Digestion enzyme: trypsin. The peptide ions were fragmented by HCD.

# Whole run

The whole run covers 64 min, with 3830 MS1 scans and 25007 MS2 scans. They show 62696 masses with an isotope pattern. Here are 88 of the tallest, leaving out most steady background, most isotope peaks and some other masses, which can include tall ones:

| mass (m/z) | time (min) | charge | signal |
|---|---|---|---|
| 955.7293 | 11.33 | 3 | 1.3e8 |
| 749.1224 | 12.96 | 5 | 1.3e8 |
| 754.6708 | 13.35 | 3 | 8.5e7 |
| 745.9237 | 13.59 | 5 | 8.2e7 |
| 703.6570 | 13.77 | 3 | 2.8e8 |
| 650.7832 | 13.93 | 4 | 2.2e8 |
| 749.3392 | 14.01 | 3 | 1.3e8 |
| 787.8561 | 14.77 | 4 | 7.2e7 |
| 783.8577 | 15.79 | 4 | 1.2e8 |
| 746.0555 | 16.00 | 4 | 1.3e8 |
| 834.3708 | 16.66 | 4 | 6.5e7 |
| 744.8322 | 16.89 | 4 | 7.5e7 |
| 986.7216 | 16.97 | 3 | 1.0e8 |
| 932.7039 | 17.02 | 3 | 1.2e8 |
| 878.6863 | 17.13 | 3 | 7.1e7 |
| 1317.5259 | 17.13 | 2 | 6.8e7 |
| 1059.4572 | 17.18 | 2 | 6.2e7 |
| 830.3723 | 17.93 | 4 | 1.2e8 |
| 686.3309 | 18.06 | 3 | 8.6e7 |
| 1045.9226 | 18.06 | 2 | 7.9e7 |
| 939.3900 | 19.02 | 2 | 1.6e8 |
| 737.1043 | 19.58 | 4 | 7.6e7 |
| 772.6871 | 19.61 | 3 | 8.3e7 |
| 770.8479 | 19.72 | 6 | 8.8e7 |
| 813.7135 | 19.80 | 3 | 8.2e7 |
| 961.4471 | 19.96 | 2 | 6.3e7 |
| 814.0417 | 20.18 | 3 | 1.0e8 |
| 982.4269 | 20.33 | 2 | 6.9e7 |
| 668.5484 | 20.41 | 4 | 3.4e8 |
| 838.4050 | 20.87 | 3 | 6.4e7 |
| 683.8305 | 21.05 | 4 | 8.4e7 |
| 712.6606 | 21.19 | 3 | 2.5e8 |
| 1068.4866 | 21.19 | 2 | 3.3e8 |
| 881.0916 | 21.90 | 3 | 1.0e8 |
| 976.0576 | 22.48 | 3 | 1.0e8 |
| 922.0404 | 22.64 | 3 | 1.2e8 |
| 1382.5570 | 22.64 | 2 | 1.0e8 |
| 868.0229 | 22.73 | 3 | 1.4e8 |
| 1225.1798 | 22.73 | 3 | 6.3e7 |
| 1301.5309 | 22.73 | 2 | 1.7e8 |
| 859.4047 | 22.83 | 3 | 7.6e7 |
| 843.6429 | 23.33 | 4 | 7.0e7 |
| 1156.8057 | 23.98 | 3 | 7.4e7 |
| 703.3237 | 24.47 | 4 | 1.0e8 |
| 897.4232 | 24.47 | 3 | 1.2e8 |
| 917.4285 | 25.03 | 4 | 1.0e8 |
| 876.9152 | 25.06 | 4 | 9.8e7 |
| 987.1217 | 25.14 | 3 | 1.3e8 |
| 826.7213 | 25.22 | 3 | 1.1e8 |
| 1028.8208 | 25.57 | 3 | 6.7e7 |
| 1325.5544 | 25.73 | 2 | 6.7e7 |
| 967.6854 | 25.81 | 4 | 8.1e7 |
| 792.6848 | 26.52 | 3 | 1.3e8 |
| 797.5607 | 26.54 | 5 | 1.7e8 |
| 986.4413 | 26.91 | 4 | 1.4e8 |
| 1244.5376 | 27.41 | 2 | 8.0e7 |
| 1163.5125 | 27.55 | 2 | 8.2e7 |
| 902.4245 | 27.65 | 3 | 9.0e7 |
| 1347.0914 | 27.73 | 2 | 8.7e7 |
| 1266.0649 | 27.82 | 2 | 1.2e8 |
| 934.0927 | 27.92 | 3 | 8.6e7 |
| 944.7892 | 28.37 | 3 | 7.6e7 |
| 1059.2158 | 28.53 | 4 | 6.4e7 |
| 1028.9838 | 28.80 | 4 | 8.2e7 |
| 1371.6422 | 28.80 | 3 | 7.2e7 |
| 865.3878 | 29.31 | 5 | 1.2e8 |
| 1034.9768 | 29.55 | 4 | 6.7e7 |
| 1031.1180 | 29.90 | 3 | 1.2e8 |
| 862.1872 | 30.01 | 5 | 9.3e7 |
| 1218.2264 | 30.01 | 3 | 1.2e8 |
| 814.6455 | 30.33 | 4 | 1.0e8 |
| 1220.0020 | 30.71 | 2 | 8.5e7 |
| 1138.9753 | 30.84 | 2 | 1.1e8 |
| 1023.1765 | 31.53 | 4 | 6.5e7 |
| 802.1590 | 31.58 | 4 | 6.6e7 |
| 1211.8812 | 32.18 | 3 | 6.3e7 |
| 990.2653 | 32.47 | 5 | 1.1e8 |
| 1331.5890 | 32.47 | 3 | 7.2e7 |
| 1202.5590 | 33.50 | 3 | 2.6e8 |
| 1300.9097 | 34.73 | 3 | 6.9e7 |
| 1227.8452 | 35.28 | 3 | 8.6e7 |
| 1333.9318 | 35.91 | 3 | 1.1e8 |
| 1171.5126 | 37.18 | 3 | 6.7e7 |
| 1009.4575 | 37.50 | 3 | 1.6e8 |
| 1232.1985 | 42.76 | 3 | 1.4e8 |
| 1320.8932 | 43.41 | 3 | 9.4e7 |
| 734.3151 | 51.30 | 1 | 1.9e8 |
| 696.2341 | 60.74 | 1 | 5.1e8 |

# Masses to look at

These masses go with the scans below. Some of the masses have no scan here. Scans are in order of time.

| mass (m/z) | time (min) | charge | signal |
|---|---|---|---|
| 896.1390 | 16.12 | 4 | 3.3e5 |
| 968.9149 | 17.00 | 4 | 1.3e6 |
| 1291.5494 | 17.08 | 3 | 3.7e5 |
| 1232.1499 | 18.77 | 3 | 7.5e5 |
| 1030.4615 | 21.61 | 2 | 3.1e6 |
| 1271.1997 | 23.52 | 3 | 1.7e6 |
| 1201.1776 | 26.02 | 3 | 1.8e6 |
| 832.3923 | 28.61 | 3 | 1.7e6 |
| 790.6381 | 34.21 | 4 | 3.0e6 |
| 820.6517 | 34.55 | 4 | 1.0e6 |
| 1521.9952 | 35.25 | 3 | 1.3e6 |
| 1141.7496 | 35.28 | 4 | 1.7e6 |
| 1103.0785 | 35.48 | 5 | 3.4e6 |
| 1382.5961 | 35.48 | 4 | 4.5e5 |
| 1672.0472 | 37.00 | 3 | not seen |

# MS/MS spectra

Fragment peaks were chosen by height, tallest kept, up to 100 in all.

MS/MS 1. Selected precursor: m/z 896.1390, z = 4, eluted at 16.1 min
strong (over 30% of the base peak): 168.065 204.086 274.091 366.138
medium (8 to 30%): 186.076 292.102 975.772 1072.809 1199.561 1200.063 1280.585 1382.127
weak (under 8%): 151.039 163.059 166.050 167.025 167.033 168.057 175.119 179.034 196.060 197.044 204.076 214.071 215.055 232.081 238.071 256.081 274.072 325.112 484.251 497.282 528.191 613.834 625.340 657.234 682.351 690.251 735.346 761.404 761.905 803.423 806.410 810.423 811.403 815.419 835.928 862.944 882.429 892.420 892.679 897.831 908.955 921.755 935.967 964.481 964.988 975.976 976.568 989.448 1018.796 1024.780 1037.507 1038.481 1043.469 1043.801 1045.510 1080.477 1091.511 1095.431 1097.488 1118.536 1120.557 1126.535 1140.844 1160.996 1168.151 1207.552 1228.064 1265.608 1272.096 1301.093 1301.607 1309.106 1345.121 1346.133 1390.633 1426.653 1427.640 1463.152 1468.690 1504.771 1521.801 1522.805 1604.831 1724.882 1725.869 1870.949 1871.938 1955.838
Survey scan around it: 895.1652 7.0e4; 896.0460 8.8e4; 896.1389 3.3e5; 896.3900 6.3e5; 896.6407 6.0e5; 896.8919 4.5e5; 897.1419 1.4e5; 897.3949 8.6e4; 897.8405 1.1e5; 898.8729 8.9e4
Putative peptide: KKPN[+2059.7349]ATAEPTPPDR
Probability: 0.90
Fragment ions:
ion	m/z
HexNAc oxonium	204.086
HexHexNAc oxonium	366.138
HexNAc-2H2O oxonium	168.065
NeuAc-H2O oxonium	274.091
HexNAc-H2O oxonium	186.076
NeuAc oxonium	292.102
Y4++	1126.535
HexHexNAcNeuAc oxonium	657.234
y12	1265.608
Y1+Fuc++	935.967
y6	682.351
Y5++	1207.552
Y1+Fuc 13C	1871.938
Hex2HexNAc oxonium	528.191
Y1++	862.944
Y1	1724.882
Y3++	1045.510
Y1+Fuc	1870.949
Y0 13C	1522.805
y1	175.119
Y0	1521.801
Y2++ 13C	964.988
y4	484.251
y8	882.429
Y2++	964.481
Y0++ 13C	761.905
Y0++	761.404

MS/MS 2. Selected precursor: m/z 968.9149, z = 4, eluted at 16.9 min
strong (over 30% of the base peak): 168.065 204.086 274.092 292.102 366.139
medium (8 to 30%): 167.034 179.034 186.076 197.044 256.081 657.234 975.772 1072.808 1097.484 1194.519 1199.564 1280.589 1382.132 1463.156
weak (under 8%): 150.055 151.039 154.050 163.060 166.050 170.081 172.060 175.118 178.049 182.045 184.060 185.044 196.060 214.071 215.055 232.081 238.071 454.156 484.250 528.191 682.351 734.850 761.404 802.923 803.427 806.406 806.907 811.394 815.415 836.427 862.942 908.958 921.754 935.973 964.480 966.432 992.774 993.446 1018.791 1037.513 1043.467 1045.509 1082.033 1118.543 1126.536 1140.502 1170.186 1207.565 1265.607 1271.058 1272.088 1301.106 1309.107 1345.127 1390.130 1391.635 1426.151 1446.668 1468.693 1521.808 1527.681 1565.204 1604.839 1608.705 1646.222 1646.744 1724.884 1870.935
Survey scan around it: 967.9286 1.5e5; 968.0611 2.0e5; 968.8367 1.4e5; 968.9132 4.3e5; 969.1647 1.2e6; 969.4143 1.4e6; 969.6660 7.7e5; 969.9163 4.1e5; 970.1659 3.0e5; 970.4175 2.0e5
Putative peptide: KKPN[+2350.8304]ATAEPTPPDR
Probability: 0.90
Fragment ions:
ion	m/z
NeuAc-H2O oxonium	274.092
HexNAc oxonium	204.086
HexHexNAc oxonium	366.139
HexNAc-2H2O oxonium	168.065
NeuAc oxonium	292.102
HexNAc-H2O oxonium	186.076
HexHexNAcNeuAc oxonium	657.234
Y1	1724.884
Y4++	1126.536
Y1+Fuc	1870.935
Y1++	862.942
y6	682.351
Hex2HexNAc oxonium	528.191
y12	1265.607
Y1+Fuc++	935.973
Y5++	1207.565
y1	175.118
Y0	1521.808
Y2++	964.480
y4	484.250
Y3++	1045.509
Y0++	761.404
Y2+Fuc++	1037.513
y7	811.394

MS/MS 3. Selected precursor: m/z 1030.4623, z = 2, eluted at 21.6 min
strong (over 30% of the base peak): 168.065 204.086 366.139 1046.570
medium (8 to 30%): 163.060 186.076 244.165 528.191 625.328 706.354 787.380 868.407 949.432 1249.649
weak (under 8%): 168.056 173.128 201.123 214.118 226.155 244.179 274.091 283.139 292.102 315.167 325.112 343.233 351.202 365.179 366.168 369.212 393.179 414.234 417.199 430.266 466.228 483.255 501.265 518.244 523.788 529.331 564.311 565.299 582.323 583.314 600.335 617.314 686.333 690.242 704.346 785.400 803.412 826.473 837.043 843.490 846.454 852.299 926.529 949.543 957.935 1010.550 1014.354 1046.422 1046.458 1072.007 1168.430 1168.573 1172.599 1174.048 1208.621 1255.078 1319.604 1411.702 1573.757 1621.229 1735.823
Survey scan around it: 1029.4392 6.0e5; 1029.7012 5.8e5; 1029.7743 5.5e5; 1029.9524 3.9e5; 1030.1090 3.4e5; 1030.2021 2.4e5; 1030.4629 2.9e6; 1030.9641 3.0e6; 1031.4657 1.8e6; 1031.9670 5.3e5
Putative peptide: TVNVSVPK plus an N-glycan near 1216 Da; its composition is open
Probability: 0.90
Fragment ions:
ion	m/z
HexNAc oxonium	204.086
Y1	1046.570
HexNAc-2H2O oxonium	168.065
HexHexNAc oxonium	366.139
HexNAc-H2O oxonium	186.076
Y5++	868.407
Y4++	787.380
Y2++	625.328
Y2	1249.649
Y3++	706.354
y2	244.165
Hex2HexNAc oxonium	528.191
b4	414.234
Y4	1573.757
Y0	843.490
Y3	1411.702
b6-H2O	582.323
b5-H2O	483.255
a2	173.128
y4	430.266
Y1++	523.788
b6	600.335
VN internal	214.118
y2-H2O	226.155
b2	201.123
b3	315.167
b5	501.265
b6-NH3	583.314
y3	343.233
Y5	1735.823
y5	529.331

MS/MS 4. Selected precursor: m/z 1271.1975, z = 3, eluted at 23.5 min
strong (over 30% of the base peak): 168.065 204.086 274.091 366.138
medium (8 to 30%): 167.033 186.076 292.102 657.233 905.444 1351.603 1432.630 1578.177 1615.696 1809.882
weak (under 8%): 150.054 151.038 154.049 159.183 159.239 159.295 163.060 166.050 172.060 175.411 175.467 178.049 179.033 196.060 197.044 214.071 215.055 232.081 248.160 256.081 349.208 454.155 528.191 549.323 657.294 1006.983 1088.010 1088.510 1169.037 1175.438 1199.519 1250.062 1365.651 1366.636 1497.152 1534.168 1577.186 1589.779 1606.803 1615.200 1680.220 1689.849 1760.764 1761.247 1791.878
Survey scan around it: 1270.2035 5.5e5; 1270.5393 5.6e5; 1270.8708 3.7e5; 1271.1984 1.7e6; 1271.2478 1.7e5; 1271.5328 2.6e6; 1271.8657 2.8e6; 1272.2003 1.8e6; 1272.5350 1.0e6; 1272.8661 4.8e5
Putative peptide: FVEGSHN[+2204.7724]STVSLTTK
Probability: 0.90
Fragment ions:
ion	m/z
HexNAc oxonium	204.086
HexHexNAc oxonium	366.138
HexNAc-2H2O oxonium	168.065
NeuAc-H2O oxonium	274.091
HexHexNAcNeuAc oxonium	657.233
HexNAc-H2O oxonium	186.076
NeuAc oxonium	292.102
Y1	1809.882
Y1++	905.444
Y4++	1169.037
Y2++	1006.983
Y3++ 13C	1088.510
Y0	1606.803
Hex2HexNAc oxonium	528.191
Y5++	1250.062
Y3++	1088.010
y5	549.323
y3	349.208
y2	248.160
b6	657.294

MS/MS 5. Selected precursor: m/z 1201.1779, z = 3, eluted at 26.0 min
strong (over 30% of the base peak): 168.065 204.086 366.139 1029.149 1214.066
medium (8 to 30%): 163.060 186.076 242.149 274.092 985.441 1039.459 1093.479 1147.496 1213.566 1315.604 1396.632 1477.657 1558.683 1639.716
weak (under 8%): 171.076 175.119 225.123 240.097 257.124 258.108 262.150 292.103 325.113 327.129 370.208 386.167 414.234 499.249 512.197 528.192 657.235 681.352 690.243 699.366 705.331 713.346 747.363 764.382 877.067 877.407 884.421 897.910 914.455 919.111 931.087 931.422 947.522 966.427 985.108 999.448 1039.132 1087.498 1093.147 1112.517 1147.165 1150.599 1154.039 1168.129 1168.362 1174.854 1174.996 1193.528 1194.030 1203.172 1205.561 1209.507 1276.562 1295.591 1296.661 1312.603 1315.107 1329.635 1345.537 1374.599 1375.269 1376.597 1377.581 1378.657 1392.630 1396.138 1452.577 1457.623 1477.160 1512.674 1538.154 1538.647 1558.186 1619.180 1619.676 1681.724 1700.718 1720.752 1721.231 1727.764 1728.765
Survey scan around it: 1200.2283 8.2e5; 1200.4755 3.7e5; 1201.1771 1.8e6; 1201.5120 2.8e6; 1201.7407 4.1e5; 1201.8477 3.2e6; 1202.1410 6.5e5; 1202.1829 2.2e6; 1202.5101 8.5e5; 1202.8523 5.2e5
Putative peptide: none found

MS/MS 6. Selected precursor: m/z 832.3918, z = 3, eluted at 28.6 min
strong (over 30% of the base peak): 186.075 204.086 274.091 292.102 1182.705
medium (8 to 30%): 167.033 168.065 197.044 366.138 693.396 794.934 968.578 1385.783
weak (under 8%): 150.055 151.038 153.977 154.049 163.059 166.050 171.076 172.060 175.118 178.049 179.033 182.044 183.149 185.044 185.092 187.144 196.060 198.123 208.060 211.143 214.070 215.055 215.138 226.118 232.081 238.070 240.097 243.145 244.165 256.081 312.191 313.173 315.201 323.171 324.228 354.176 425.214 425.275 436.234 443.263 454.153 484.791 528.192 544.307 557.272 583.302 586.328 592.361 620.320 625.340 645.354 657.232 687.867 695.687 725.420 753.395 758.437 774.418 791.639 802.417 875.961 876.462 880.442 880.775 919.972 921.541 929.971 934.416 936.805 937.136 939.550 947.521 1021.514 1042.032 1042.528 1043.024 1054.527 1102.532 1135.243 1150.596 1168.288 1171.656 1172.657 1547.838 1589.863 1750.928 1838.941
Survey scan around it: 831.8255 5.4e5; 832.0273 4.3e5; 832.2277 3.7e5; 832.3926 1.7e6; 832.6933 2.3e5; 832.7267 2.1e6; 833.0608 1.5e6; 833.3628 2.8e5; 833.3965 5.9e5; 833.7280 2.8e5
Putative peptide: TLPILTTQAPK and O-linked sugar of composition HexNAc2Hex2NeuAc2 (+1312.455 Da), position not fixed by the fragments
Probability: 0.90
Fragment ions:
ion	m/z
NeuAc-H2O oxonium	274.091
HexNAc oxonium	204.086
Y0	1182.705
NeuAc oxonium	292.102
HexNAc-H2O oxonium	186.075
Y1	1385.783
HexHexNAc oxonium	366.138
HexNAc-2H2O oxonium	168.065
Y1++	693.396
y9	968.578
HexHexNAcNeuAc oxonium	657.232
LP internal	211.143
a2	187.144
y2	244.165
LP-CO internal	183.149
y9++	484.791
y6	645.354
b2	215.138
b9	939.550
b4	425.275
Hex2HexNAc oxonium	528.192
y7	758.437
y5	544.307
b9-H2O	921.541
LPI internal	324.228
y3	315.201
b3	312.191
y4	443.263

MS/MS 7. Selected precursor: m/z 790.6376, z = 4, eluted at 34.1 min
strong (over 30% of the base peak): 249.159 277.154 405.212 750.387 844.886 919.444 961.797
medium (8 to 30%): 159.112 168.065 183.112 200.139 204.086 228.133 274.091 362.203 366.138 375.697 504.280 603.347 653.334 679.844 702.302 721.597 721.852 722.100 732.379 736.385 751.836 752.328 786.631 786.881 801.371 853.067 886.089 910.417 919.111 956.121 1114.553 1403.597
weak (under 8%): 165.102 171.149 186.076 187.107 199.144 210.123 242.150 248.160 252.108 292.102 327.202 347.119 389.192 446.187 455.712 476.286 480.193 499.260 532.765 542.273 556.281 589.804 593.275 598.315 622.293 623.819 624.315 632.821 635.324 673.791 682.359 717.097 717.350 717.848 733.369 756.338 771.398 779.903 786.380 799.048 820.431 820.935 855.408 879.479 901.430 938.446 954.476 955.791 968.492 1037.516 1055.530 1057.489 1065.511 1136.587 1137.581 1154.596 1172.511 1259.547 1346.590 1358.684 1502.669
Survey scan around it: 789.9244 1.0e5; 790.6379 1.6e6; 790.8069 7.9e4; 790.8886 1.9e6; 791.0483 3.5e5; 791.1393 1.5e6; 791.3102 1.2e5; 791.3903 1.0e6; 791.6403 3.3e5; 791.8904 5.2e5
Putative peptide: YIQVVYLHNNNISVVGSSDFC[+57.0215]PPGHNTK
Probability: 0.99
Fragment ions:
ion	m/z
a2	249.159
y7	750.387
y26+++	961.797
y16++	844.886
b2	277.154
b3	405.212
y25+++ 13C	919.444
y14++	751.836
y6	653.334
y13++	702.302
y7++	375.697
prec-NH3++++ 13C	786.631
b12++	736.385
y24+++	886.089
y25+++	919.111
b11++	679.844
QV-CO internal	200.139
b4	504.280
y26++++ 13C2	722.100
prec-NH3++++ 13C2	786.881
y13	1403.597
y26++++ 13C	721.852
y8	910.417
y23+++	853.067
SV-CO internal	159.112
QV internal	228.133
y15++	801.371
y3	362.203
y7-H2O	732.379
b5	603.347
y26++++	721.597
SV internal	187.107
y5	556.281
prec-NH3++++	786.380
y14	1502.669
y4	499.260
y11	1259.547
VV-CO internal	171.149
IQ internal	242.150
b13++	779.903
b14-H2O++ 13C	820.935
y9	1057.489
y17++	901.430
HN internal	252.108
b14-H2O++	820.431
PPGH internal	389.192
y8++	455.712
y10	1172.511
QVV internal	327.202
y12++	673.791
GSSD internal	347.119
b11	1358.684
HNNN internal	480.193
y2	248.160
VV internal	199.144
a4	476.286
y6-H2O	635.324

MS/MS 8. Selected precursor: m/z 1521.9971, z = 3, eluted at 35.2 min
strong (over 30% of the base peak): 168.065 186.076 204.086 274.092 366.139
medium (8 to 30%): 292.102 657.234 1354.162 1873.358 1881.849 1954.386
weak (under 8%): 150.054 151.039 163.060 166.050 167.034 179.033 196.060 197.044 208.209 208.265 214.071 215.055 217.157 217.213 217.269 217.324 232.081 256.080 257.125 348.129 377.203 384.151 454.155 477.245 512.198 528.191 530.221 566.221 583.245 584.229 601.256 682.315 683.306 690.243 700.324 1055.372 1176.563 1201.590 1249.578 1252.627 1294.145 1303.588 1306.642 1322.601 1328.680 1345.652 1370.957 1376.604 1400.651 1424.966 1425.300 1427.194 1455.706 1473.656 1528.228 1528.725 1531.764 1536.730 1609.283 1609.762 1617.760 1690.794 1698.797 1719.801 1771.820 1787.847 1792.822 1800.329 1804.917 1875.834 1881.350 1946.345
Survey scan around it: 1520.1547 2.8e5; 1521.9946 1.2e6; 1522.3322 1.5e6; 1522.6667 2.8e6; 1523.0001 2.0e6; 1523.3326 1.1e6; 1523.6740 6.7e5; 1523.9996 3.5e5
Putative peptide: DGTQQAVPLEHPSSPWGLN[+2059.7349]LTEK
Probability: 0.90
Fragment ions:
ion	m/z
HexNAc oxonium	204.086
HexHexNAc oxonium	366.139
HexNAc-2H2O oxonium	168.065
NeuAc-H2O oxonium	274.092
HexNAc-H2O oxonium	186.076
HexHexNAcNeuAc oxonium	657.234
NeuAc oxonium	292.102
Y1++	1354.162
Hex2HexNAc oxonium	528.191
Y1+Fuc++	1427.194
b7	700.324
Y4++	1617.760
b6	601.256
b11	1176.563
Y2++	1455.706
Y3++	1536.730
Y2+Fuc++	1528.725
y12	1328.680
b7-H2O	682.315
b6-H2O	583.245
PLEH internal	477.245
HexHexNAcFuc oxonium	512.198
Y0++	1252.627
b4-H2O	384.151
y16	1804.917
y3	377.203
b5	530.221
b6-NH3	584.229
b17	1787.847
QQ internal	257.125

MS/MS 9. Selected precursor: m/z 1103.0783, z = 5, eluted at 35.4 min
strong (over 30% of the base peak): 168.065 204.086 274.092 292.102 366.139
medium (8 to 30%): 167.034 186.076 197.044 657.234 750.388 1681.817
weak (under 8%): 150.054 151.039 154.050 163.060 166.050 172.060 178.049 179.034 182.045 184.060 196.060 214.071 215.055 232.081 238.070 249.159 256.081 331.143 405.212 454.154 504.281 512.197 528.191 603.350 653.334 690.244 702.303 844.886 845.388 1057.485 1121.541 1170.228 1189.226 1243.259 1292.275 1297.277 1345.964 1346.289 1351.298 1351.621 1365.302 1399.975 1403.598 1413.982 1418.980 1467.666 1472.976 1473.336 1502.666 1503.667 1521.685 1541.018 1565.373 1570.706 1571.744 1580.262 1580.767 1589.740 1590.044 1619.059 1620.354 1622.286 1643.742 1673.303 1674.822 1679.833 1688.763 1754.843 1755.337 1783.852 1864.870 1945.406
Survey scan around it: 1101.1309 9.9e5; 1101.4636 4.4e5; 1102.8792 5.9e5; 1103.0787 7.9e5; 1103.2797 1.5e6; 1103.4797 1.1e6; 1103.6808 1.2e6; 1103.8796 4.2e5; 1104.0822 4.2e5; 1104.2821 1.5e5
Putative peptide: YIQVVYLHNNN[+2350.8304]ISVVGSSDFC[+57.0215]PPGHNTK as its M+1 isotope
Probability: 0.90
Fragment ions:
ion	m/z
NeuAc-H2O oxonium	274.092
HexNAc oxonium	204.086
HexHexNAc oxonium	366.139
HexNAc-2H2O oxonium	168.065
NeuAc oxonium	292.102
HexNAc-H2O oxonium	186.076
HexHexNAcNeuAc oxonium	657.234
y7	750.388
Y1++	1681.817
Hex2HexNAc oxonium	528.191
y13	1403.598
Y1+Fuc++ 13C	1755.337
b3	405.212
Y1+++	1121.541
Y0++ 13C	1580.767
Y4+++	1297.277
y16++ 13C	845.388
y17-H2O	1783.852
y16++	844.886
y9	1057.485
a2	249.159
y14 13C	1503.667
Y4++	1945.406
y14	1502.666
b4	504.281
y16	1688.763
Y1+Fuc+++	1170.228
y13++	702.303
Y2+++	1189.226
HexHexNAcFuc oxonium	512.197
Y1+Fuc++	1754.843
y6	653.334
b5	603.350
Y3+++	1243.259
Y0++	1580.262

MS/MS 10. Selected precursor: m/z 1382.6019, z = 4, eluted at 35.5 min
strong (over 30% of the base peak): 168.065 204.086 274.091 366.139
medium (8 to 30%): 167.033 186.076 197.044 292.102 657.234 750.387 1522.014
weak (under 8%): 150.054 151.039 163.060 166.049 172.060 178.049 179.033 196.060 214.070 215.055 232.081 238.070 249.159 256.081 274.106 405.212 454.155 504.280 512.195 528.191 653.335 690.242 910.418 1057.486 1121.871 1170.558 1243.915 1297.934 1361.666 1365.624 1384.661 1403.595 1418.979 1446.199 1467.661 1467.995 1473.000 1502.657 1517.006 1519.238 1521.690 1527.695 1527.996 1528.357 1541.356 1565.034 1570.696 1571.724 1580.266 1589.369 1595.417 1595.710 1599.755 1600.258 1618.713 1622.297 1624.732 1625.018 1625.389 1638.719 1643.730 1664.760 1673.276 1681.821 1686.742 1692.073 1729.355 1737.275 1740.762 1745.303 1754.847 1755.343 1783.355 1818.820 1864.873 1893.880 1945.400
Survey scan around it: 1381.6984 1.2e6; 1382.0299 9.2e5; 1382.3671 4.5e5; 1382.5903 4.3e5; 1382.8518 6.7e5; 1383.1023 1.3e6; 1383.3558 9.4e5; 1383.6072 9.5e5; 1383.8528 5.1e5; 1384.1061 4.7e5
Putative peptide: YIQVVYLHNNNISVVGSSDFC[+57.0215]PPGHNTK with an N-glycan of about 2368 Da, composition not settled
Probability: 0.90
Fragment ions:
ion	m/z
HexNAc oxonium	204.086
HexHexNAc oxonium	366.139
NeuAc-H2O oxonium	274.091
HexNAc-2H2O oxonium	168.065
HexNAc-H2O oxonium	186.076
NeuAc oxonium	292.102
HexHexNAcNeuAc oxonium	657.234
y7	750.387
Hex2HexNAc oxonium	528.191
Y1+Fuc++ 13C	1755.343
b3	405.212
y13	1403.595
Y4++	1945.400
y9	1057.486
Y2++	1783.355
y6	653.335
HexHexNAcFuc oxonium	512.195
b4	504.280
y14	1502.657
Y1+Fuc++	1754.847
Y0++	1580.266
a2	249.159
y8	910.418

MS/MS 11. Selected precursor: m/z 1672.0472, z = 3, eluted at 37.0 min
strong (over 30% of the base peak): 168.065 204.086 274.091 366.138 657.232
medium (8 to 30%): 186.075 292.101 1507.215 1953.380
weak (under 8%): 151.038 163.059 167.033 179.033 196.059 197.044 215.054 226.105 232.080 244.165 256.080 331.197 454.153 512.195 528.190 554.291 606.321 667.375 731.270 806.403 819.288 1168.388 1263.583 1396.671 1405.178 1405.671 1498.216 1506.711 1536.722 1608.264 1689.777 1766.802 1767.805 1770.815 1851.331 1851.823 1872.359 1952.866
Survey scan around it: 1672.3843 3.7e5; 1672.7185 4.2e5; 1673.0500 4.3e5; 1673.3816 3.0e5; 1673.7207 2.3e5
Putative peptide: LPTQNITFQTESSVAEQEAEFQSPK plus an N-glycan near 2205 Da; its composition is open
Probability: 0.90
Fragment ions:
ion	m/z
HexNAc oxonium	204.086
HexHexNAc oxonium	366.138
HexNAc-2H2O oxonium	168.065
HexHexNAcNeuAc oxonium	657.232
NeuAc-H2O oxonium	274.091
HexNAc-H2O oxonium	186.075
Y1++ 13C	1507.215
NeuAc oxonium	292.101
Y1++	1506.711
Hex2HexNAc oxonium	528.190
Y0++ 13C	1405.671
y3	331.197
Y5++ 13C	1851.823
y16 13C	1767.805
y11	1263.583
y2	244.165
Y2++	1608.264
y5	606.321
b5	554.291
Y0++	1405.178
y7	806.403
b6	667.375
y16	1766.802
y14	1536.722
Y5++	1851.331

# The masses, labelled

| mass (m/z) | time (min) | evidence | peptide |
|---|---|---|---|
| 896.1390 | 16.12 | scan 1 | KKPN[+2059.7349]ATAEPTPPDR |
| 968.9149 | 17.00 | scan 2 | KKPN[+2350.8304]ATAEPTPPDR |
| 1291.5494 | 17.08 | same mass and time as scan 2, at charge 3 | KKPN[+2350.8304]ATAEPTPPDR |
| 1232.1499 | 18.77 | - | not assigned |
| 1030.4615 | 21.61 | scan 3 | TVNVSVPK with an N-glycan of about 1216 Da, composition not settled |
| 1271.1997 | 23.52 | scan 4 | FVEGSHN[+2204.7724]STVSLTTK |
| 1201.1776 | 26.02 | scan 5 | not assigned |
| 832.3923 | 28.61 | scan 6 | TLPILTTQAPK and O-linked sugar of composition HexNAc2Hex2NeuAc2 (+1312.455 Da), position not fixed by the fragments |
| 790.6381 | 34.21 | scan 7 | YIQVVYLHNNNISVVGSSDFC[+57.0215]PPGHNTK |
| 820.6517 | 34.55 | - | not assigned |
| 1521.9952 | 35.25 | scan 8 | DGTQQAVPLEHPSSPWGLN[+2059.7349]LTEK |
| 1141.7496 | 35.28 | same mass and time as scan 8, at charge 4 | DGTQQAVPLEHPSSPWGLN[+2059.7349]LTEK |
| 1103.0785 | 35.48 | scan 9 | YIQVVYLHNNN[+2350.8304]ISVVGSSDFC[+57.0215]PPGHNTK as its M+1 isotope |
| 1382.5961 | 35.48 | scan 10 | YIQVVYLHNNNISVVGSSDFC[+57.0215]PPGHNTK, glycosylated (about 2368 Da of glycan, composition uncertain) |
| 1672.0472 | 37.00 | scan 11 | LPTQNITFQTESSVAEQEAEFQSPK carrying about 2205 Da of N-glycan of unsettled composition |